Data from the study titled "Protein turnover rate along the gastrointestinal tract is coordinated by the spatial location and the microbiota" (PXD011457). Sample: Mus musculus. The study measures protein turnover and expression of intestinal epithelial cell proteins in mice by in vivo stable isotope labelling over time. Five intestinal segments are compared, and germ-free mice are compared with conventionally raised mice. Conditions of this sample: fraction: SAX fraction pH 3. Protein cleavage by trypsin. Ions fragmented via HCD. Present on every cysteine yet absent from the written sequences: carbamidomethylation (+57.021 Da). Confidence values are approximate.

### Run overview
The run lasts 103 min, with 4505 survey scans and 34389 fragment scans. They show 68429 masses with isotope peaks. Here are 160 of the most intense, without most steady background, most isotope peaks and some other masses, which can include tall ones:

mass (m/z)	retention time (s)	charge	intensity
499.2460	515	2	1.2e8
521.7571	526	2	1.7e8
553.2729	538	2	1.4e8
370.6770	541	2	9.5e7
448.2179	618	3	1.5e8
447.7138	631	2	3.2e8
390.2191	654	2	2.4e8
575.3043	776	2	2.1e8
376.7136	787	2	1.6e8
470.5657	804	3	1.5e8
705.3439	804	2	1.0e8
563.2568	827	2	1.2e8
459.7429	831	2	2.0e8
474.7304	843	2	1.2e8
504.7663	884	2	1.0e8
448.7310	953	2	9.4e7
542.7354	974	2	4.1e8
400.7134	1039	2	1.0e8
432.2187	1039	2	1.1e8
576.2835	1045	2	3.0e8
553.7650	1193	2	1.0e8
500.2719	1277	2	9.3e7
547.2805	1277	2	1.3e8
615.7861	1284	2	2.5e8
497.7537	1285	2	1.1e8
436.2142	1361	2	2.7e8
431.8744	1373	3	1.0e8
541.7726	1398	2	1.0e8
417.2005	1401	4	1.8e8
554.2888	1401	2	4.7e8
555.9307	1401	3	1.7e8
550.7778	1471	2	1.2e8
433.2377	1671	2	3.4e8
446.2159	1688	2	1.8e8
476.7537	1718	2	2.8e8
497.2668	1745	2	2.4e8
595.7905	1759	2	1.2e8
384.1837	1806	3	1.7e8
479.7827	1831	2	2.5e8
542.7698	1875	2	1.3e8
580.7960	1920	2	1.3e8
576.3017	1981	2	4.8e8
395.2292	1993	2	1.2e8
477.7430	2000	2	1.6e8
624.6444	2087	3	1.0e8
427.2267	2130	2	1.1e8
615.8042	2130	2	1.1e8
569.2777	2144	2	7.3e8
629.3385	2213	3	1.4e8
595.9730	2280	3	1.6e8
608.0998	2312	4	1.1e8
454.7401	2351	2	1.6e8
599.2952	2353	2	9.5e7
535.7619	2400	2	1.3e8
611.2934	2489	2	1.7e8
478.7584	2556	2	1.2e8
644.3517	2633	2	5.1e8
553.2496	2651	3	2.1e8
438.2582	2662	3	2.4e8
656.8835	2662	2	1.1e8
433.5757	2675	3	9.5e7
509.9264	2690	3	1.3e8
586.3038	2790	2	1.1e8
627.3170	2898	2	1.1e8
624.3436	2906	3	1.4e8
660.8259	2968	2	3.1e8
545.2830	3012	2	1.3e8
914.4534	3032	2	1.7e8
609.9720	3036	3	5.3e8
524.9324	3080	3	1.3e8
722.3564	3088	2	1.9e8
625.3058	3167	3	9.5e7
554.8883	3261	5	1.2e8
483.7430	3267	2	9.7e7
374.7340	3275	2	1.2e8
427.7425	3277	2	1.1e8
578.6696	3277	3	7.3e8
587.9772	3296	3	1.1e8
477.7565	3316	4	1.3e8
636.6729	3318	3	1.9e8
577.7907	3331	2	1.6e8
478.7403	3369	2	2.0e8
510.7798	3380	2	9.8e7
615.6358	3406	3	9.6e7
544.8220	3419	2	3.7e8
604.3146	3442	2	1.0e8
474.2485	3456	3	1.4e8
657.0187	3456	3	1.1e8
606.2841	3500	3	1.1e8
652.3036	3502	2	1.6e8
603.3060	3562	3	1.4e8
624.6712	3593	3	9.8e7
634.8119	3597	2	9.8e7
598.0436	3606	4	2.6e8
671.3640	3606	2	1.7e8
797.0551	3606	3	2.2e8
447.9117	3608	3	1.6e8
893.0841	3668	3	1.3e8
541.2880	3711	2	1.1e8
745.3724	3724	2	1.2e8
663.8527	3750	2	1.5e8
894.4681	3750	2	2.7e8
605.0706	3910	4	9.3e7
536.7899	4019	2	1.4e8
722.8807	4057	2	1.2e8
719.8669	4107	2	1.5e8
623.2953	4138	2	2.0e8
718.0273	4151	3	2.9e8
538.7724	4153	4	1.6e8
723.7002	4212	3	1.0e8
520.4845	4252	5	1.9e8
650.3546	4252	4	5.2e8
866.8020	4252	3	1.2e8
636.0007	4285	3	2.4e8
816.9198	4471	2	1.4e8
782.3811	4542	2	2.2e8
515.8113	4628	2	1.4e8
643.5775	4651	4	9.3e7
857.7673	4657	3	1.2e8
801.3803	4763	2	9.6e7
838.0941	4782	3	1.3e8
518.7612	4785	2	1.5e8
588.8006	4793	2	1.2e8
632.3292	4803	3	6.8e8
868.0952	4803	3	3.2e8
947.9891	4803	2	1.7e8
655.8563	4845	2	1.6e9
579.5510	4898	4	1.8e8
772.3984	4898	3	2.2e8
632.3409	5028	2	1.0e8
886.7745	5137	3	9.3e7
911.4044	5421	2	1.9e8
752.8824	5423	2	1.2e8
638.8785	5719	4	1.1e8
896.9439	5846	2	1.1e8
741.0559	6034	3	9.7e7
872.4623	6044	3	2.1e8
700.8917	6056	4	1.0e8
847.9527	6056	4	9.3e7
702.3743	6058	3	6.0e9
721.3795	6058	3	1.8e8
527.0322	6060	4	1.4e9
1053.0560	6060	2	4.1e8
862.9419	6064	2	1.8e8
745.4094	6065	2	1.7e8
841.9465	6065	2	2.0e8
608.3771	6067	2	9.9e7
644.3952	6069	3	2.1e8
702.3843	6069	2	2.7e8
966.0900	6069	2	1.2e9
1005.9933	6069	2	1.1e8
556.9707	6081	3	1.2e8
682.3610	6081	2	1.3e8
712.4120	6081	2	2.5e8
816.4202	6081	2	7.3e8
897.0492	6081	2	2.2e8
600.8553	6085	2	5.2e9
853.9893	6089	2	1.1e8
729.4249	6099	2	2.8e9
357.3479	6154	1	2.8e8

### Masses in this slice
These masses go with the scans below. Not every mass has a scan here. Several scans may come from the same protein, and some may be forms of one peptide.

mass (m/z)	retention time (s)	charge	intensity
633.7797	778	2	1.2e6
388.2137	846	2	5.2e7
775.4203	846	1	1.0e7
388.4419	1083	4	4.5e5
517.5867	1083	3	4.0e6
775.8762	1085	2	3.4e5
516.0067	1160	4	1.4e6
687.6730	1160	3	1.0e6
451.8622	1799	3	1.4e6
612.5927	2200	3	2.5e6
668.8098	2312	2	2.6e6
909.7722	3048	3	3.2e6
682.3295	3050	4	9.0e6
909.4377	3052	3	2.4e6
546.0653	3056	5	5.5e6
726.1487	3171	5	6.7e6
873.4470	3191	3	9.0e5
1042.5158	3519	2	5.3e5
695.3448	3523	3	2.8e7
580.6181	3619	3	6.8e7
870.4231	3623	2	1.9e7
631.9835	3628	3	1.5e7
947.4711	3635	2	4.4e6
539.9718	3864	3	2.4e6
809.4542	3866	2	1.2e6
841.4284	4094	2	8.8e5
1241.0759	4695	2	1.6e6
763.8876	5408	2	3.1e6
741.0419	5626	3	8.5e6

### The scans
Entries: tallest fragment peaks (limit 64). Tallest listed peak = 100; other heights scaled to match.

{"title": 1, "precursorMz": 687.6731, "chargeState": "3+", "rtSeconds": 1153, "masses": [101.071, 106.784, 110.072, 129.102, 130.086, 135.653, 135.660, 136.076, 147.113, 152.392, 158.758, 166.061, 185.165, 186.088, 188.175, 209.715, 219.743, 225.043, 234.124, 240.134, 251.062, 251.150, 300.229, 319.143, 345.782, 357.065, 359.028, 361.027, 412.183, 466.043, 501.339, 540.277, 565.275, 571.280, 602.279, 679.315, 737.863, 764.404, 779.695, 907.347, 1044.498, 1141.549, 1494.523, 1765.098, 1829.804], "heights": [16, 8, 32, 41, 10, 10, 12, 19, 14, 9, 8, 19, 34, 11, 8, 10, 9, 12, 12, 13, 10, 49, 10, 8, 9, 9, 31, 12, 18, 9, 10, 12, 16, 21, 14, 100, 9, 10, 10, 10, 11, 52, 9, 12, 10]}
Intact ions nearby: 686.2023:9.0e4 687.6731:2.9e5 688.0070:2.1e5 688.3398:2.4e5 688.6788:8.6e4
First choice: IHNAENIQPGEQKYEYK
How sure: 90%
Alternatives: none in contention
Peak assignments: 101.071 [imm. Q]; 110.072 [imm. H]; 129.102 [y1-H2O]; 130.086 [y1-NH3]; 136.076 [imm. Y]; 147.113 [y1]; 186.088 [internal NA]; 251.150 [b2]; 412.183 [internal QPGE]; 540.277 [internal PGEQK]; 565.275 [b5]; 571.280 [y9++]; 602.279 [y4]; 679.315 [b6]; 1044.498 [y8]; 1141.549 [y9]

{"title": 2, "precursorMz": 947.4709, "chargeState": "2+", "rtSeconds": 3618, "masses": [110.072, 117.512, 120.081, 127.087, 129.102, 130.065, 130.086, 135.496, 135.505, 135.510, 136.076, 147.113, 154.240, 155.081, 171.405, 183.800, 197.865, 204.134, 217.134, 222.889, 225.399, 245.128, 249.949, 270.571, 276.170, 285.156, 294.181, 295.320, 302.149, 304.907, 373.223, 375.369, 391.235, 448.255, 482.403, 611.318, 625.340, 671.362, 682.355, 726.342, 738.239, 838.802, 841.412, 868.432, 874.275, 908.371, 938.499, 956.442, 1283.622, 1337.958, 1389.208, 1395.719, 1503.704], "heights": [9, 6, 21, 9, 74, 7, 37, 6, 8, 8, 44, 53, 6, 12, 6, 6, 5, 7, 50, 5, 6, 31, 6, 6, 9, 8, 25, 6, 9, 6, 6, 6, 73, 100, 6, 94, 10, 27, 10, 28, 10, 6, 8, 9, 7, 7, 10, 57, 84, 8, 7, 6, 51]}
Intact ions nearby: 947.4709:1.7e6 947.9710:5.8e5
First choice: LGNPSRSEDVLDYGPFK
How sure: 99%
Alternatives: none in contention
Peak assignments: 120.081 [imm. F]; 127.087 [internal GP-CO]; 129.102 [y1-H2O]; 130.086 [y1-NH3]; 136.076 [imm. Y]; 147.113 [y1]; 155.081 [internal GP]; 217.134 [internal PF-CO]; 245.128 [internal PF]; 276.170 [y2-H2O]; 285.156 [b3]; 294.181 [y2]; 302.149 [internal GPF]; 373.223 [y3-H2O]; 391.235 [y3]; 448.255 [y4]; 611.318 [y5]; 625.340 [b6]; 726.342 [y6]; 841.412 [b8]; 938.499 [y8]; 956.442 [b9]; 1283.622 [b12]; 1503.704 [b14]

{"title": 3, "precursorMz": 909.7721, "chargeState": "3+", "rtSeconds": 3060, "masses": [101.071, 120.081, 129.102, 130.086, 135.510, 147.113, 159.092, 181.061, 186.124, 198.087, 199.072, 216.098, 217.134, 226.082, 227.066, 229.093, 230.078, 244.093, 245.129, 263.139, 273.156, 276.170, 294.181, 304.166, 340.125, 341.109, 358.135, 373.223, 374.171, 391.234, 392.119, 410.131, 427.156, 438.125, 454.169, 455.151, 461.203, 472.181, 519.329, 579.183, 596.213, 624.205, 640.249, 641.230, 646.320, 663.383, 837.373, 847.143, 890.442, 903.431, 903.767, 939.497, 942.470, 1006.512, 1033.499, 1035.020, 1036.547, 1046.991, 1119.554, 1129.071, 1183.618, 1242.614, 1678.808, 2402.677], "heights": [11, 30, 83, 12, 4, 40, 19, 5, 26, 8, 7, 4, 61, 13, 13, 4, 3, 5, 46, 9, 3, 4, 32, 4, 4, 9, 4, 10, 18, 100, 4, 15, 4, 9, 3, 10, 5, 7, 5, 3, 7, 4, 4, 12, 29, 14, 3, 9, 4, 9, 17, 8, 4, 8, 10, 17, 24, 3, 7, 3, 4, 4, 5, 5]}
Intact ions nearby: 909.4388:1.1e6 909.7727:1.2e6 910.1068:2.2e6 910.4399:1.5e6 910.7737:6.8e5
First choice: QDNNWGKEERQSAFPFESGKPFK via the M+1 peak
How sure: 99%
Alternatives: none in contention
Peak assignments: 101.071 [a1]; 120.081 [imm. F]; 129.102 [y1-H2O]; 130.086 [y1-NH3]; 147.113 [y1]; 159.092 [imm. W]; 186.124 [internal GK]; 216.098 [a2]; 217.134 [internal FP-CO]; 226.082 [b2-H2O]; 227.066 [b2-NH3]; 229.093 [internal NN]; 230.078 [internal DN]; 244.093 [b2]; 245.129 [internal FP]; 273.156 [internal SGK]; 276.170 [y2-H2O]; 294.181 [y2]; 340.125 [b3-H2O]; 341.109 [b3-NH3]; 358.135 [b3]; 373.223 [y3-H2O]; 374.171 [internal PFE]; 391.234 [y3]; 454.169 [b4-H2O]; 455.151 [b4-NH3]; 461.203 [internal PFES]; 472.181 [b4]; 519.329 [y4]; 640.249 [b5-H2O]; 641.230 [b5-NH3]; 646.320 [internal PFESGK]; 663.383 [y6]; 837.373 [b14-NH3++]; 903.431 [prec-H2O+++]; 903.767 [prec-NH3+++]; 939.497 [y8]; 942.470 [y16++]; 1006.512 [y17++]; 1035.020 [y18++]; 1036.547 [y9]; 1119.554 [y19-NH3++]; 1183.618 [y10]

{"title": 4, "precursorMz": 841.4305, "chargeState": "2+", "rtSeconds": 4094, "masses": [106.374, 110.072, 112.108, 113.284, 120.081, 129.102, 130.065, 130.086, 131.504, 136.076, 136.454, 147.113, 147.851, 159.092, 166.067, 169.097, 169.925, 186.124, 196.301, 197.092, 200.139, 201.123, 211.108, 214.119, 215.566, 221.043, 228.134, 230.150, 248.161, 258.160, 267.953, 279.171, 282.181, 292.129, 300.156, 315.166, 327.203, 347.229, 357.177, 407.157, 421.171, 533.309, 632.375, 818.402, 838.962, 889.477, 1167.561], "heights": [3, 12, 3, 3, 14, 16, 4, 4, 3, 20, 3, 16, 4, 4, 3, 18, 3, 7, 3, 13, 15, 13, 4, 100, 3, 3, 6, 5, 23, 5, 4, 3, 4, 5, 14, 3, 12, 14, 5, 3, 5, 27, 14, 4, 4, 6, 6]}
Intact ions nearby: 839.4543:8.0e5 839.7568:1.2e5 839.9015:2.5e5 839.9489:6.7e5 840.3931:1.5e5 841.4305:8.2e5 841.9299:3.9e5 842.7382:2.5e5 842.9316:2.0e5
First choice: VNLSTDYQEVWVTK
How sure: 90%
Alternatives: none in contention
Peak assignments: 129.102 [y1-H2O]; 130.086 [y1-NH3]; 136.076 [imm. Y]; 147.113 [y1]; 159.092 [imm. W]; 186.124 [a2]; 197.092 [b2-NH3]; 200.139 [internal NL-CO]; 201.123 [internal LS]; 214.119 [b2]; 228.134 [internal NL]; 230.150 [y2-H2O]; 248.161 [y2]; 292.129 [internal YQ]; 315.166 [internal NLS]; 327.203 [b3]; 347.229 [y3]; 357.177 [internal QEV]; 407.157 [internal DYQ]; 421.171 [internal YQE]; 533.309 [y4]; 632.375 [y5]; 889.477 [y7]; 1167.561 [y9]

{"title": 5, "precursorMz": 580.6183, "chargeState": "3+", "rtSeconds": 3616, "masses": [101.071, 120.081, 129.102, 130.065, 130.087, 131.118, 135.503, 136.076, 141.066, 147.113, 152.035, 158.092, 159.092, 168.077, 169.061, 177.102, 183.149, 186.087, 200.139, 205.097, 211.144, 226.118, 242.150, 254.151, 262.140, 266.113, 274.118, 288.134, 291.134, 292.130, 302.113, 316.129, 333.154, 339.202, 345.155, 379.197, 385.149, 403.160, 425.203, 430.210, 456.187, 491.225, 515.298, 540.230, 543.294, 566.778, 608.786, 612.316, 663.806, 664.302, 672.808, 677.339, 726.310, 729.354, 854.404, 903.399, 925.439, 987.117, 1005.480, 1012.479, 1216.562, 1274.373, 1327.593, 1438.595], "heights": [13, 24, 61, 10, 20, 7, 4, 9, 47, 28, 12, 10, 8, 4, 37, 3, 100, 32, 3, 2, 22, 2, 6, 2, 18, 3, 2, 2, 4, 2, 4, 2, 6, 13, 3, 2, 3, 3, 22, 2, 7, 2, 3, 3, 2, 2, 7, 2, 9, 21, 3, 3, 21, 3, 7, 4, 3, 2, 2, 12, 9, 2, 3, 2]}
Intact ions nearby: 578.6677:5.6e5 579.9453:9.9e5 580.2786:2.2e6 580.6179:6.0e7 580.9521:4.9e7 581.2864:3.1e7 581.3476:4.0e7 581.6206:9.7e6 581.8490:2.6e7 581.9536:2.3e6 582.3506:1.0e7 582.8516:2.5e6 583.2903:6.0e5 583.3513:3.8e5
First choice: ANPIQGFSAKWDYDK
How sure: 99%
Alternatives: none in contention
Peak assignments: 101.071 [imm. Q]; 120.081 [imm. F]; 129.102 [y1-H2O]; 130.087 [y1-NH3]; 136.076 [imm. Y]; 147.113 [y1]; 158.092 [a2]; 159.092 [imm. W]; 168.077 [b2-H2O]; 169.061 [b2-NH3]; 177.102 [internal GF-CO]; 183.149 [internal PI-CO]; 186.087 [b2]; 200.139 [internal AK]; 205.097 [internal GF]; 211.144 [internal PI]; 242.150 [internal IQ]; 262.140 [y2]; 266.113 [b3-NH3]; 274.118 [internal WD-CO]; 292.130 [internal GFS]; 302.113 [internal WD]; 333.154 [internal QGF]; 339.202 [internal PIQ]; 379.197 [b4-NH3]; 425.203 [y3]; 430.210 [internal KWD]; 540.230 [y4]; 543.294 [internal PIQGF]; 608.786 [y10++]; 663.806 [y11-H2O++]; 664.302 [y11-NH3++]; 672.808 [y11++]; 726.310 [y5]; 729.354 [y12++]; 854.404 [y6]; 925.439 [y7]; 1012.479 [y8]; 1216.562 [y10]; 1327.593 [y11-NH3]

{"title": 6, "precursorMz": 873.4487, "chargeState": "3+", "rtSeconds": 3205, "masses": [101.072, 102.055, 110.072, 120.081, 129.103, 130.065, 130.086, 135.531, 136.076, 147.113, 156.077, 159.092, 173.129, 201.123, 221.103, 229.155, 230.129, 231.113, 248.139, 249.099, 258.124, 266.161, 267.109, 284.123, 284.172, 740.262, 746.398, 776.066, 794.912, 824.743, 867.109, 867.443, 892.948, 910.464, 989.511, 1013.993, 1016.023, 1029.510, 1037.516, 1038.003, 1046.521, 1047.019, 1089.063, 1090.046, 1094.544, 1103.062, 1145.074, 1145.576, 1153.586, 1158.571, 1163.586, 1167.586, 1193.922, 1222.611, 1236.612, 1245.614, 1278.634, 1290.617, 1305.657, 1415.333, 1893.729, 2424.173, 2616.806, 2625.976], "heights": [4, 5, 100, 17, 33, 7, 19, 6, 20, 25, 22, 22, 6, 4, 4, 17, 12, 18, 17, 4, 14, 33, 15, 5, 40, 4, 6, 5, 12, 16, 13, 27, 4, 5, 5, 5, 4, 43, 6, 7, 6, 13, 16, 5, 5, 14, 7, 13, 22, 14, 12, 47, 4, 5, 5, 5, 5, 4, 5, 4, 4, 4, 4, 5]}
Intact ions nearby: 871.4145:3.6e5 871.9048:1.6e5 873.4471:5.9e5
First choice: QFPVTRGQDVGRYQVSWSLEHK via the M+1 peak
How sure: 60%
Alternatives: none in contention
Peak assignments: 101.072 [a1]; 102.055 [imm. E]; 110.072 [imm. H]; 120.081 [imm. F]; 129.103 [y1-H2O]; 130.086 [y1-NH3]; 136.076 [imm. Y]; 147.113 [y1]; 159.092 [imm. W]; 173.129 [internal VT-CO]; 201.123 [internal VT]; 248.139 [a2]; 249.099 [internal EH-H2O]; 258.124 [b2-H2O]; 266.161 [y2-H2O]; 267.109 [internal EH]; 284.172 [y2]; 794.912 [y13++]; 867.109 [prec-H2O+++]; 867.443 [prec-NH3+++]; 1029.510 [b9]; 1037.516 [b18-H2O++]; 1038.003 [b18-NH3++]; 1046.521 [b18++]; 1047.019 [b18++ 13C]; 1094.544 [b19-NH3++]; 1103.062 [b19++]; 1158.571 [b20-H2O++]; 1167.586 [b20++]

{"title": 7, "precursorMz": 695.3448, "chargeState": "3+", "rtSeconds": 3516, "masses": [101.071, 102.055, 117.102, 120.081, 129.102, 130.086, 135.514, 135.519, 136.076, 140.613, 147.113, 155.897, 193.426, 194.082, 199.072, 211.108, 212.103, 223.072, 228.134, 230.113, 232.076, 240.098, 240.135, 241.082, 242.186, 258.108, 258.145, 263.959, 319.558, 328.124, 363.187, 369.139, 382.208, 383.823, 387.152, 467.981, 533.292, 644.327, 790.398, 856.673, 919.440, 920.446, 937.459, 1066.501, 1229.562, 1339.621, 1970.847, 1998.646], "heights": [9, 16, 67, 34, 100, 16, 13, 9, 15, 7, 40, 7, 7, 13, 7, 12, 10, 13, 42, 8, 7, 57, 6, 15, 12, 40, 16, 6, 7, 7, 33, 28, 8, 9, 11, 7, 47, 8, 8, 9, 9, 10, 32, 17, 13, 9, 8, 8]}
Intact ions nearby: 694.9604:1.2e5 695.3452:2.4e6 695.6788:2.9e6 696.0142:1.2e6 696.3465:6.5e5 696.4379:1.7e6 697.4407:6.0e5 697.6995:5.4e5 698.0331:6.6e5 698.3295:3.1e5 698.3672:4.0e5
First choice: VQEQELKYEFEQGLSEK
How sure: 99%
Alternatives: none in contention
Peak assignments: 101.071 [imm. Q]; 102.055 [imm. E]; 120.081 [imm. F]; 129.102 [y1-H2O]; 130.086 [y1-NH3]; 136.076 [imm. Y]; 147.113 [y1]; 211.108 [b2-NH3]; 228.134 [b2]; 258.145 [y2-H2O]; 363.187 [y3]; 369.139 [internal EQE-H2O]; 387.152 [internal EQE]; 533.292 [y5]; 644.327 [y6-NH3]; 790.398 [y7]; 919.440 [y8-H2O]; 920.446 [y8-H2O 13C]; 937.459 [y8]; 1066.501 [y9]; 1229.562 [y10]

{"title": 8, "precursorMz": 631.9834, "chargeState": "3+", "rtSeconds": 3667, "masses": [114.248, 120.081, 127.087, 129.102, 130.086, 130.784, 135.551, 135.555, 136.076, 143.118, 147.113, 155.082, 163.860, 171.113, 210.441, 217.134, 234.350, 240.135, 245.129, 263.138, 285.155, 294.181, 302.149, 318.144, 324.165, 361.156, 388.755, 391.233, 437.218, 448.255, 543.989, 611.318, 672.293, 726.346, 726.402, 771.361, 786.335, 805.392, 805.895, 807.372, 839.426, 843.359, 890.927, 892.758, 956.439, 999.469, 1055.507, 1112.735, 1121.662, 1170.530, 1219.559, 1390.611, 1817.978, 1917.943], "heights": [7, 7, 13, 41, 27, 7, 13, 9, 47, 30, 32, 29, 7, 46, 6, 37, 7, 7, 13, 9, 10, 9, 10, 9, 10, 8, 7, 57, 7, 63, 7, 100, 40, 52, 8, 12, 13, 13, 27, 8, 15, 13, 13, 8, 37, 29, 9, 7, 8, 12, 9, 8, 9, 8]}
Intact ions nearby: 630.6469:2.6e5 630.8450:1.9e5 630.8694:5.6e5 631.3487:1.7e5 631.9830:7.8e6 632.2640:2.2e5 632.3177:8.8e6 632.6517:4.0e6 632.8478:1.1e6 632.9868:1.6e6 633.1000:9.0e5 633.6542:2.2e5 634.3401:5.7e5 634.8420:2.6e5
The same neutral mass as scan 2, in a different charge state. Shared peaks include scan 2's b3, b9, y1, y2, y3, y4, y5 and y6.
First choice: LGNPSRSEDVLDYGPFK
How sure: 99%
Alternatives: none in contention
Peak assignments: 120.081 [imm. F]; 127.087 [internal GP-CO]; 129.102 [y1-H2O]; 130.086 [y1-NH3]; 136.076 [imm. Y]; 143.118 [a2]; 147.113 [y1]; 155.082 [internal GP]; 171.113 [b2]; 217.134 [internal PF-CO]; 245.129 [internal PF]; 285.155 [b3]; 294.181 [y2]; 302.149 [internal GPF]; 318.144 [internal YGP]; 391.233 [y3]; 448.255 [y4]; 611.318 [y5]; 672.293 [internal PSRSED]; 726.346 [y6]; 805.392 [y14++]; 839.426 [y7]; 890.927 [y16++]; 956.439 [b9]; 1055.507 [b10]

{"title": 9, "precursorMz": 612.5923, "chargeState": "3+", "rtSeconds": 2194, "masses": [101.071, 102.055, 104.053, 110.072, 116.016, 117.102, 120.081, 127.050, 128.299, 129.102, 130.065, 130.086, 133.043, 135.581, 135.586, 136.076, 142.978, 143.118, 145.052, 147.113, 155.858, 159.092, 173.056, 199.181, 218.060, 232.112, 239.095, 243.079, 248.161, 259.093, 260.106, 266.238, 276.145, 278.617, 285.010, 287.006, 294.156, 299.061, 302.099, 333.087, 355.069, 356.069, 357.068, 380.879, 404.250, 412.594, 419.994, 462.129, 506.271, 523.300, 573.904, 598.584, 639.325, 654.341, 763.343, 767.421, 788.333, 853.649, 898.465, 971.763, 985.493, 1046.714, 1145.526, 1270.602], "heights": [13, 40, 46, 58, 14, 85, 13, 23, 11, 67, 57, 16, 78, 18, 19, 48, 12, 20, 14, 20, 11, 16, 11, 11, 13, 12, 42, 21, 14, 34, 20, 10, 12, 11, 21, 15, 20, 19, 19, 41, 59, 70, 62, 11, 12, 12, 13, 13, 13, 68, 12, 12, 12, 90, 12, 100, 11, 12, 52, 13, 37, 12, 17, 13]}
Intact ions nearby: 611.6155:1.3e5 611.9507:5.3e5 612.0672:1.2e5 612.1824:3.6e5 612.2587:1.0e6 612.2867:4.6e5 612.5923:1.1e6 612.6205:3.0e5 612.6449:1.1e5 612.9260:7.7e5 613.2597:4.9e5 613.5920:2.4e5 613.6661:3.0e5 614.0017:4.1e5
First choice: VCGDEECSMLMYRGK via the M+1 peak
How sure: 99%
Alternatives: none in contention
Peak assignments: 102.055 [imm. E]; 104.053 [imm. M]; 129.102 [y1-H2O]; 130.086 [y1-NH3]; 133.043 [imm. C(cam)]; 136.076 [imm. Y]; 147.113 [y1]; 232.112 [a2]; 260.106 [b2]; 302.099 [internal GDE]; 333.087 [internal CGD]; 462.129 [internal CGDE]; 506.271 [y4-NH3]; 523.300 [y4]; 654.341 [y5]; 767.421 [y6]; 788.333 [y13++]; 898.465 [y7]; 985.493 [y8]; 1145.526 [y9]

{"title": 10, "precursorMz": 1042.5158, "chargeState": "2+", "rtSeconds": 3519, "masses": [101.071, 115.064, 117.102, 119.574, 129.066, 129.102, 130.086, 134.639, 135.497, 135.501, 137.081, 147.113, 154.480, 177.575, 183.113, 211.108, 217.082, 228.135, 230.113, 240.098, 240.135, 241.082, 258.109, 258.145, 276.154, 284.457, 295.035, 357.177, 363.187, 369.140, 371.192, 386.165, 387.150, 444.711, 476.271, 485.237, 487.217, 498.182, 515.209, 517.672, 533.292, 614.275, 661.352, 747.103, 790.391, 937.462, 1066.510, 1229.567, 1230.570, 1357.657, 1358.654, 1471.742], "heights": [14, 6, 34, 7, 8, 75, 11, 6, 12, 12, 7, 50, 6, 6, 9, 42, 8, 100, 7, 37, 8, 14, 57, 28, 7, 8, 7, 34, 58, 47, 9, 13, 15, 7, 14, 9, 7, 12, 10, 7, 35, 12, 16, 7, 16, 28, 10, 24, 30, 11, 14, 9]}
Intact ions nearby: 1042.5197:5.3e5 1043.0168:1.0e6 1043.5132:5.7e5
The same neutral mass as scan 7, in a different charge state and at about the same time. Shared peaks include that scan's b2, y1, y3, y5, y7, y8, y9 and y10.
First choice: VQEQELKYEFEQGLSEK
How sure: 99%
Alternatives: none in contention
Peak assignments: 101.071 [imm. Q]; 129.102 [y1-H2O]; 130.086 [y1-NH3]; 147.113 [y1]; 211.108 [b2-NH3]; 217.082 [internal SE]; 228.135 [b2]; 230.113 [internal QE-CO]; 240.098 [internal QE-H2O]; 258.109 [internal QE]; 258.145 [y2-H2O]; 276.154 [y2]; 357.177 [b3]; 363.187 [y3]; 369.140 [internal EQE-H2O]; 371.192 [internal QEL]; 386.165 [internal QEQ]; 387.150 [internal EQE]; 476.271 [y4]; 485.237 [b4]; 515.209 [internal QEQE]; 533.292 [y5]; 614.275 [b5]; 661.352 [y6]; 790.391 [y7]; 937.462 [y8]; 1066.510 [y9]; 1229.567 [y10]; 1230.570 [y10 13C]; 1357.657 [y11]; 1358.654 [y11 13C]

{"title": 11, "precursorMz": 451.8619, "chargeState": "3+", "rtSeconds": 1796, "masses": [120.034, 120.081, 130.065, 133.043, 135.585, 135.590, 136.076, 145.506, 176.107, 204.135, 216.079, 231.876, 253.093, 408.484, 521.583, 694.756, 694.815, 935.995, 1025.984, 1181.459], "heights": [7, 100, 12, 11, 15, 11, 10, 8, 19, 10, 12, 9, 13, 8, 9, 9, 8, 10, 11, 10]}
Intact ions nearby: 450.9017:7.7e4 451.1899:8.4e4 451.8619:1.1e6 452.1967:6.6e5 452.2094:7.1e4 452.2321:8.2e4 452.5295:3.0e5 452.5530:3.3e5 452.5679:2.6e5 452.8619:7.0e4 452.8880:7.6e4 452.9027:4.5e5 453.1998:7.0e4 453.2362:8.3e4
First choice: unknown

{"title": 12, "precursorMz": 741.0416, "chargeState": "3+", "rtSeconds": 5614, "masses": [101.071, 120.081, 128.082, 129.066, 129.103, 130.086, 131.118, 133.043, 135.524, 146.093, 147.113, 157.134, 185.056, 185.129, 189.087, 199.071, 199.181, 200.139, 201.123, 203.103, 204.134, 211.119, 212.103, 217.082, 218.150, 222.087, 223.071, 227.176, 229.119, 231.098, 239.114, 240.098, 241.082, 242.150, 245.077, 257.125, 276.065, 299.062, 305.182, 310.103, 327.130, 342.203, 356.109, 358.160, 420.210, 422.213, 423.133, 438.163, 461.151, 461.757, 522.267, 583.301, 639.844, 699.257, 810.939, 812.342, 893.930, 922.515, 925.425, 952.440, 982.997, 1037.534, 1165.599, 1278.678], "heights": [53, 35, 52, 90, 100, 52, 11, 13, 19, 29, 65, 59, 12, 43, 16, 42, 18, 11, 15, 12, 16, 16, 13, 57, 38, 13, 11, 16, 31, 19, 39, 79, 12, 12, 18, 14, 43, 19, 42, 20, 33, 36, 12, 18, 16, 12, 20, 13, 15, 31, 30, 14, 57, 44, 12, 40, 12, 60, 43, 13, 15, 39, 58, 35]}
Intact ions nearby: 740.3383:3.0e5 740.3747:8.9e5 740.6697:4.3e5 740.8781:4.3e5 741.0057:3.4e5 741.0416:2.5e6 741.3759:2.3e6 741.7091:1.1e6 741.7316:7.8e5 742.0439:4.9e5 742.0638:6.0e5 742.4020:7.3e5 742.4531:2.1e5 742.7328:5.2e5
First choice: QQSEEDLLLQDFSRNLSAK
How sure: 90%
Alternatives: none in contention
Peak assignments: 101.071 [a1]; 120.081 [imm. F]; 129.103 [y1-H2O]; 130.086 [y1-NH3]; 147.113 [y1]; 189.087 [internal SE-CO]; 199.071 [internal SE-H2O]; 199.181 [internal LL-CO]; 200.139 [y2-H2O]; 201.123 [y2-NH3]; 217.082 [internal SE]; 218.150 [y2]; 227.176 [internal LL]; 229.119 [internal DL]; 239.114 [b2-H2O]; 240.098 [b2-NH3]; 242.150 [internal LQ]; 245.077 [internal ED]; 257.125 [b2]; 305.182 [y3]; 327.130 [b3-NH3]; 342.203 [internal DLL]; 358.160 [internal EDL]; 461.151 [internal SEED]; 461.757 [y8++]; 583.301 [y10++]; 639.844 [y11++]; 699.257 [b6-H2O]; 812.342 [b7-H2O]; 922.515 [y8]; 925.425 [b8-H2O]; 982.997 [y17++]; 1037.534 [y9]; 1165.599 [y10]; 1278.678 [y11]

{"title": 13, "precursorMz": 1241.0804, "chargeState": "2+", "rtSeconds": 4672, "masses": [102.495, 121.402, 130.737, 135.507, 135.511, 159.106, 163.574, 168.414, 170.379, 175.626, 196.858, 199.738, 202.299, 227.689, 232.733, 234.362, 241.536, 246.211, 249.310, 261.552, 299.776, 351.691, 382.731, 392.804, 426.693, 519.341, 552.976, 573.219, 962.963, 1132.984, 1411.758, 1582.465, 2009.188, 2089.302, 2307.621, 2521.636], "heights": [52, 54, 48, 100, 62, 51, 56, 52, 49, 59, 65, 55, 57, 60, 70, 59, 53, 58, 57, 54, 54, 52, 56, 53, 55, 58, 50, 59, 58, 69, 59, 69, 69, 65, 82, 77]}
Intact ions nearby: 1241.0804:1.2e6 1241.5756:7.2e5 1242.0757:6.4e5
First choice: unknown

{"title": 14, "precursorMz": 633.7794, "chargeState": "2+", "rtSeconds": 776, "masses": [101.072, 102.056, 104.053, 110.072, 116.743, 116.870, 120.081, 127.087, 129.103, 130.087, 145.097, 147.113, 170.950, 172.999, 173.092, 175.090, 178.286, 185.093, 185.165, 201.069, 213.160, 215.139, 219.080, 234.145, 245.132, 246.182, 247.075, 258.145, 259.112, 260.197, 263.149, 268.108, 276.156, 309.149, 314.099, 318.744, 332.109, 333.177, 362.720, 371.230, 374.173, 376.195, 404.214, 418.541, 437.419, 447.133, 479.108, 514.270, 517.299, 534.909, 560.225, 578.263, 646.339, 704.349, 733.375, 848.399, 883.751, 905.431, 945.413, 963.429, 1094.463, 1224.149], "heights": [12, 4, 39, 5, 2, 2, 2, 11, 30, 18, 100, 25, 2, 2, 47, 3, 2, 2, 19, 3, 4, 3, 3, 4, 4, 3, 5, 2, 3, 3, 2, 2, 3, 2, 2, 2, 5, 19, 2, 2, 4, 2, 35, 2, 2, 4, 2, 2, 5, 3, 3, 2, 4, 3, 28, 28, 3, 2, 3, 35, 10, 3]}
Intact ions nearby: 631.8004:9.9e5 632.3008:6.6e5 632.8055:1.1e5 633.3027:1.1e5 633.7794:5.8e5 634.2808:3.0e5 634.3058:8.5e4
First choice: TAMDN(deam)SEIAGEK
How sure: 99%
Alternatives: none in contention
Peak assignments: 102.056 [imm. E]; 104.053 [imm. M]; 129.103 [y1-H2O]; 130.087 [y1-NH3]; 145.097 [a2]; 147.113 [y1]; 173.092 [b2]; 219.080 [internal MD-CO]; 247.075 [internal MD]; 258.145 [y2-H2O]; 276.156 [y2]; 314.099 [internal N(deam)SE-H2O]; 332.109 [internal N(deam)SE]; 333.177 [y3]; 404.214 [y4]; 447.133 [internal DN(deam)SE]; 517.299 [y5]; 646.339 [y6]; 733.375 [y7]; 848.399 [y8]; 945.413 [y9-H2O]; 963.429 [y9]; 1094.463 [y10]

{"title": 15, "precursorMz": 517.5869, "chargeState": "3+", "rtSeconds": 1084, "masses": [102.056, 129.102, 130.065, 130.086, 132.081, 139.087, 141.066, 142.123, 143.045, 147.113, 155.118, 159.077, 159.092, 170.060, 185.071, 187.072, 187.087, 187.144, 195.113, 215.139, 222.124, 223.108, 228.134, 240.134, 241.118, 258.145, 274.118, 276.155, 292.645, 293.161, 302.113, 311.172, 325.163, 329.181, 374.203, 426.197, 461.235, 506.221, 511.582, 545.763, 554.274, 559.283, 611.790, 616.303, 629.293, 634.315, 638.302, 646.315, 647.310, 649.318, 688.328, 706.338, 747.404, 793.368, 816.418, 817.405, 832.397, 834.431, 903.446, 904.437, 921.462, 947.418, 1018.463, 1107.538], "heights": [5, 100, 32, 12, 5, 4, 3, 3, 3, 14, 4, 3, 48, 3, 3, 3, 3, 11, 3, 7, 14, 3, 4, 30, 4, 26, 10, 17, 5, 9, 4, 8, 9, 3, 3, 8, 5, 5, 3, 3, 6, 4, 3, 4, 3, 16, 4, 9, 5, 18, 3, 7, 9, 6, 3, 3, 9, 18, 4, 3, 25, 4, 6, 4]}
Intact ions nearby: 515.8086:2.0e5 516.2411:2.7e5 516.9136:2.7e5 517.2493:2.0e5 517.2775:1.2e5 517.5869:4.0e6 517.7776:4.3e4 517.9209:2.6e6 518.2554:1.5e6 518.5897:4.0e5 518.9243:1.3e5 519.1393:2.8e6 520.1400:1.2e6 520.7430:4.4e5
First choice: EKADWSSLSRDEK
How sure: 99%
Alternatives: none in contention
Peak assignments: 102.056 [a1]; 129.102 [y1-H2O]; 130.086 [y1-NH3]; 147.113 [y1]; 159.077 [internal AD-CO]; 159.092 [imm. W]; 187.072 [internal AD]; 187.087 [y3-H2O++]; 240.134 [b2-H2O]; 241.118 [b2-NH3]; 258.145 [b2]; 274.118 [internal WS]; 276.155 [y2]; 302.113 [internal DW]; 311.172 [b3-H2O]; 329.181 [b3]; 374.203 [y6++]; 426.197 [b4-H2O]; 461.235 [y8++]; 511.582 [prec-H2O+++]; 545.763 [y9-NH3++]; 554.274 [y9++]; 611.790 [y10++]; 616.303 [y5-H2O]; 629.293 [b11-H2O++]; 634.315 [y5]; 638.302 [b11++]; 647.310 [y11++]; 747.404 [y6]; 816.418 [y7-H2O]; 817.405 [y7-NH3]; 834.431 [y7]; 903.446 [y8-H2O]; 904.437 [y8-NH3]; 921.462 [y8]; 1107.538 [y9]

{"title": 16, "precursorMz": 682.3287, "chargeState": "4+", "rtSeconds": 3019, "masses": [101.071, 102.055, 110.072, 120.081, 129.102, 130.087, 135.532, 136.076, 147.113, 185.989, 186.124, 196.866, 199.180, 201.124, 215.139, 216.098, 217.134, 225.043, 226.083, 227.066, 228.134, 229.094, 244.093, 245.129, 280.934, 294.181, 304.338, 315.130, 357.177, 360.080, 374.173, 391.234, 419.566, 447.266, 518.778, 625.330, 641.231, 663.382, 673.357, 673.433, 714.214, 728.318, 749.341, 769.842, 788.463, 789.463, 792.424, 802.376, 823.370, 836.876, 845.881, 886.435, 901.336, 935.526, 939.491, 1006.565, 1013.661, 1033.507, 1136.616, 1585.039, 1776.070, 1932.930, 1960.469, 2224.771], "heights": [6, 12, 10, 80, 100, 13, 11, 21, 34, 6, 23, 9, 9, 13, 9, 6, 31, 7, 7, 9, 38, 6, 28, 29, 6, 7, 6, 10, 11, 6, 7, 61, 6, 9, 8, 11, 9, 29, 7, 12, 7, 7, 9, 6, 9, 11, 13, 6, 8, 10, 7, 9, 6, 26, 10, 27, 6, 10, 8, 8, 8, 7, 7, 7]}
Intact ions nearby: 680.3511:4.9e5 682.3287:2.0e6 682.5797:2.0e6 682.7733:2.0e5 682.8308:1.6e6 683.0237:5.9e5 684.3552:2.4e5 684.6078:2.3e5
First choice: QDNNWGKEERQSAFPFESGKPFK
How sure: 90%
Alternatives: none in contention
Peak assignments: 101.071 [a1]; 102.055 [imm. E]; 120.081 [imm. F]; 129.102 [y1-H2O]; 130.087 [y1-NH3]; 147.113 [y1]; 216.098 [a2]; 226.083 [b2-H2O]; 227.066 [b2-NH3]; 244.093 [b2]; 294.181 [y2]; 374.173 [internal PFE]; 391.234 [y3]; 518.778 [y9++]; 641.231 [b5-NH3]; 663.382 [y6]; 728.318 [b12-NH3++]; 792.424 [y7]; 836.876 [b14-H2O++]; 845.881 [b14++]; 939.491 [y8]

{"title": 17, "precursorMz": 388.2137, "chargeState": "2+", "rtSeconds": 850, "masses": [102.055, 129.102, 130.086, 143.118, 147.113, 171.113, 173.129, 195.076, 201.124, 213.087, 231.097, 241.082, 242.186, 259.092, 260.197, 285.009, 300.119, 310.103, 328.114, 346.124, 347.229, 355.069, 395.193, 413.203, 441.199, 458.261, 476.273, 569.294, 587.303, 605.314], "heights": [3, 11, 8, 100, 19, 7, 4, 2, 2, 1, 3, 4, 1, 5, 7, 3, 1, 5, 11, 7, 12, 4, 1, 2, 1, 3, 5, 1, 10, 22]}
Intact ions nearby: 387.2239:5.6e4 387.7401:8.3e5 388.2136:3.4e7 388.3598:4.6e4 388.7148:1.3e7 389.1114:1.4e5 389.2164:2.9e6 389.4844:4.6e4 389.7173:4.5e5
First choice: GIEESLK
How sure: 99%
Alternatives: none in contention
Peak assignments: 102.055 [imm. E]; 129.102 [y1-H2O]; 130.086 [y1-NH3]; 143.118 [a2]; 147.113 [y1]; 171.113 [b2]; 173.129 [internal SL-CO]; 201.124 [internal SL]; 231.097 [internal EE-CO]; 241.082 [internal EE-H2O]; 242.186 [y2-H2O]; 259.092 [internal EE]; 260.197 [y2]; 328.114 [internal EES-H2O]; 346.124 [internal EES]; 347.229 [y3]; 458.261 [y4-H2O]; 476.273 [y4]; 587.303 [y5-H2O]; 605.314 [y5]

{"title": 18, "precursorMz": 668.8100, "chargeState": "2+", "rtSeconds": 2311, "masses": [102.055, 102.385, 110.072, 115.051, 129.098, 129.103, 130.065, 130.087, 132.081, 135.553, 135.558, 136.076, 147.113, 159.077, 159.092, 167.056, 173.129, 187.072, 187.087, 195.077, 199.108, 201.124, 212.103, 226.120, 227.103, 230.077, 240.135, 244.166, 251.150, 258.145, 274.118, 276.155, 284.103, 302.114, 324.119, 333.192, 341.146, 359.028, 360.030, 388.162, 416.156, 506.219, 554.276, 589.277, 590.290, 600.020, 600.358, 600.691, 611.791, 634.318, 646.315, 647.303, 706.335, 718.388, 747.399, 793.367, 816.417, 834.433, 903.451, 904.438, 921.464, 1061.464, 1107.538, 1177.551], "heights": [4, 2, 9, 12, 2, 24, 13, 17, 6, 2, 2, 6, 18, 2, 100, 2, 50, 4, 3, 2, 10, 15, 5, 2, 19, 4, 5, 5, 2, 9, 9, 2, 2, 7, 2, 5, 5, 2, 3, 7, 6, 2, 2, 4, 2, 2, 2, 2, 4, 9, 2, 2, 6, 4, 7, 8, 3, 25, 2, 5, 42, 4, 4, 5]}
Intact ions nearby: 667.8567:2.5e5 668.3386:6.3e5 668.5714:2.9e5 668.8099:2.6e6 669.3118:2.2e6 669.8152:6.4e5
Relative to scan 15, this peptide measures about 214.13 Da lighter. Shared peaks include scan 15's y2, y5, y6, y7, y8, y9, y9++ and y10++. Shifted by that mass: that scan's b3 to 115.051 (b1 here).
First choice: (carb)-ADWSSLSRDEK
How sure: 85%
Alternatives: none in contention
Peak assignments: 102.055 [imm. E]; 115.051 [b1]; 129.103 [y1-H2O]; 130.087 [y1-NH3]; 147.113 [y1]; 159.092 [imm. W]; 173.129 [internal SL-CO]; 201.124 [internal SL]; 230.077 [b2]; 258.145 [y2-H2O]; 274.118 [internal WS]; 276.155 [y2]; 302.114 [internal DW]; 388.162 [a3]; 416.156 [b3]; 554.276 [y9++]; 611.791 [y10++]; 634.318 [y5]; 747.399 [y6]; 816.417 [y7-H2O]; 834.433 [y7]; 903.451 [y8-H2O]; 904.438 [y8-NH3]; 921.464 [y8]; 1061.464 [b9]; 1107.538 [y9]

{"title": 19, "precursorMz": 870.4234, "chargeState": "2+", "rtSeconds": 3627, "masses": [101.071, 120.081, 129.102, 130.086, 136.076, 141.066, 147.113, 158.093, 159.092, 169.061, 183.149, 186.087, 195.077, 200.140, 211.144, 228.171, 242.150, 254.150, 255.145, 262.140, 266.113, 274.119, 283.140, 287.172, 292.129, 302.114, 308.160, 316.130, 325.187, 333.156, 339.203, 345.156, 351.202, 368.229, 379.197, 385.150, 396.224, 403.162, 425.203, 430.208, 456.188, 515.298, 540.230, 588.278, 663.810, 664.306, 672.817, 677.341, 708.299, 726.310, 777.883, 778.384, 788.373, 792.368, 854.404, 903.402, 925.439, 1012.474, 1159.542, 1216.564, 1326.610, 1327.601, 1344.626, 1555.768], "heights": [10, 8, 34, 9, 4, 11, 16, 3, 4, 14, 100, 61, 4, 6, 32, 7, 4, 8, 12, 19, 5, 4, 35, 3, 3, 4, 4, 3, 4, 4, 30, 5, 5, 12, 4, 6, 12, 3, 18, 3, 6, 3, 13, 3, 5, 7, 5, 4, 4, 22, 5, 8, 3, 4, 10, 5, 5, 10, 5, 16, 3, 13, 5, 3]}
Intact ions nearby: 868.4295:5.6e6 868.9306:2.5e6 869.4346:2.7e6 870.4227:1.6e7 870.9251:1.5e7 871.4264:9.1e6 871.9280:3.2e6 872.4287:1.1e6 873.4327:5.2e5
The same neutral mass as scan 5, in a different charge state and at about the same time. Shared peaks include scan 5's y3, y4, y5, y6, y7, y8, y10 and y11++.
First choice: ANPIQGFSAKWDYDK
How sure: 99%
Alternatives: none in contention
Peak assignments: 101.071 [imm. Q]; 120.081 [imm. F]; 129.102 [y1-H2O]; 130.086 [y1-NH3]; 136.076 [imm. Y]; 147.113 [y1]; 158.093 [a2]; 159.092 [imm. W]; 169.061 [b2-NH3]; 183.149 [internal PI-CO]; 186.087 [b2]; 200.140 [internal AK]; 211.144 [internal PI]; 242.150 [internal IQ]; 255.145 [a3]; 262.140 [y2]; 266.113 [b3-NH3]; 274.119 [internal WD-CO]; 283.140 [b3]; 287.172 [internal SAK]; 292.129 [internal GFS]; 302.114 [internal WD]; 325.187 [internal NPI]; 333.156 [internal QGF]; 339.203 [internal PIQ]; 368.229 [a4]; 379.197 [b4-NH3]; 396.224 [b4]; 425.203 [y3]; 430.208 [internal KWD]; 540.230 [y4]; 663.810 [y11-H2O++]; 664.306 [y11-NH3++]; 672.817 [y11++]; 708.299 [y5-H2O]; 726.310 [y5]; 777.883 [y13++]; 778.384 [y13++ 13C]; 788.373 [b14-H2O++]; 854.404 [y6]; 925.439 [y7]; 1012.474 [y8]; 1159.542 [y9]; 1216.564 [y10]; 1326.610 [y11-H2O]; 1327.601 [y11-NH3]; 1344.626 [y11]

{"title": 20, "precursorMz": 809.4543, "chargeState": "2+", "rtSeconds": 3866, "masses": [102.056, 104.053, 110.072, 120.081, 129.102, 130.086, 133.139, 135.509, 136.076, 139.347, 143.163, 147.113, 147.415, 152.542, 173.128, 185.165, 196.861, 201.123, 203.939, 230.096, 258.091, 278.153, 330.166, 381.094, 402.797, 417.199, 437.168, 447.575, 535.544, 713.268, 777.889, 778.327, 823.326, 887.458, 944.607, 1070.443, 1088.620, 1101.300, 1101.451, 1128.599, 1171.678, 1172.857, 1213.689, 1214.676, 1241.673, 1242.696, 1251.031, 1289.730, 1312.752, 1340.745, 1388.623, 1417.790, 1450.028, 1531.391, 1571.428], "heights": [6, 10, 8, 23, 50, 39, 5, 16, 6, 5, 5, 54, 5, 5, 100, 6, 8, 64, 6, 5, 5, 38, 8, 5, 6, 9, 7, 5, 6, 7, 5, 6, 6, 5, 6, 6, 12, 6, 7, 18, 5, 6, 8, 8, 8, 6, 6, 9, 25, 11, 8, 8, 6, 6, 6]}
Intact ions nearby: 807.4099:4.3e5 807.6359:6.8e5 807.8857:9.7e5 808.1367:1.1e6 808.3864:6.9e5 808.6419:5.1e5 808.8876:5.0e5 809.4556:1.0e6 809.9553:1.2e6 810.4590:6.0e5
First choice: SLESINSRLQLVMK
How sure: 99%
Alternatives: none in contention
Peak assignments: 102.056 [imm. E]; 104.053 [imm. M]; 129.102 [y1-H2O]; 130.086 [y1-NH3]; 147.113 [y1]; 173.128 [a2]; 201.123 [b2]; 278.153 [y2]; 330.166 [b3]; 417.199 [b4]; 887.458 [b8]; 1088.620 [y9]; 1128.599 [b10]; 1213.689 [a11]; 1241.673 [b11]; 1312.752 [a12]; 1340.745 [b12]; 1417.790 [y12]

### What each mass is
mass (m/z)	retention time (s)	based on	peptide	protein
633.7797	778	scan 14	TAMDN(deam)SEIAGEK	Immt
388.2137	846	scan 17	GIEESLK	Hadh
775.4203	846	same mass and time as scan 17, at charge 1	GIEESLK	Hadh
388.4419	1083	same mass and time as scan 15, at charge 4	EKADWSSLSRDEK	Cox4i1
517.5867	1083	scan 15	EKADWSSLSRDEK	Cox4i1
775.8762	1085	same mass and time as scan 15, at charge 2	EKADWSSLSRDEK	Cox4i1
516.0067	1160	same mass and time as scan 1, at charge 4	IHNAENIQPGEQKYEYK	Eif4g1
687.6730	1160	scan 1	IHNAENIQPGEQKYEYK	Eif4g1
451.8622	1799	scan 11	unassigned	-
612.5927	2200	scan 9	VCGDEECSMLMYRGK via the M+1 peak	Mia3
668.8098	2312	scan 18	(carb)-ADWSSLSRDEK	Cox4i1
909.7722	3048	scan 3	QDNNWGKEERQSAFPFESGKPFK via the M+1 peak	Lgals3
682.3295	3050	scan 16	QDNNWGKEERQSAFPFESGKPFK	Lgals3
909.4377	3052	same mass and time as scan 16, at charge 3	QDNNWGKEERQSAFPFESGKPFK	Lgals3
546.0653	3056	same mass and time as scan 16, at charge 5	QDNNWGKEERQSAFPFESGKPFK	Lgals3
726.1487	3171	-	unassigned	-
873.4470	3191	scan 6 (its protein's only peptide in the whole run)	QFPVTRGQDVGRYQVSWSLEHK via the M+1 peak (uncertain)	Ssr4, if the peptide is right (rests on one peptide)
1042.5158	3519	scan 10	VQEQELKYEFEQGLSEK	Immt
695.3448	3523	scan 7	VQEQELKYEFEQGLSEK	Immt
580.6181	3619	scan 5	ANPIQGFSAKWDYDK	Cox4i1
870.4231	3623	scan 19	ANPIQGFSAKWDYDK	Cox4i1
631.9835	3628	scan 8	LGNPSRSEDVLDYGPFK	Rpn1
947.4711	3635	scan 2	LGNPSRSEDVLDYGPFK	Rpn1
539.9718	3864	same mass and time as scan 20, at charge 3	SLESINSRLQLVMK	Rpl30
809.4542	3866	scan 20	SLESINSRLQLVMK	Rpl30
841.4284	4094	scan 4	VNLSTDYQEVWVTK	Parp9
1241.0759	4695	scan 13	unassigned	-
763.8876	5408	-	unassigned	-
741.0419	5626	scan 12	QQSEEDLLLQDFSRNLSAK	Ssr3

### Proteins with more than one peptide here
- Scans 5, 15, 18 and 19: 3 peptides of Cytochrome c oxidase subunit 4 isoform 1, mitochondrial (Cox4i1, P19783). These scans cover residues 66-78 and 150-164 of its 169 residues.
- Scans 7, 10 and 14: 2 peptides of MICOS complex subunit Mic60 (Immt, Q8CAQ8). These scans cover residues 257-268 and 499-515 of its 757 residues.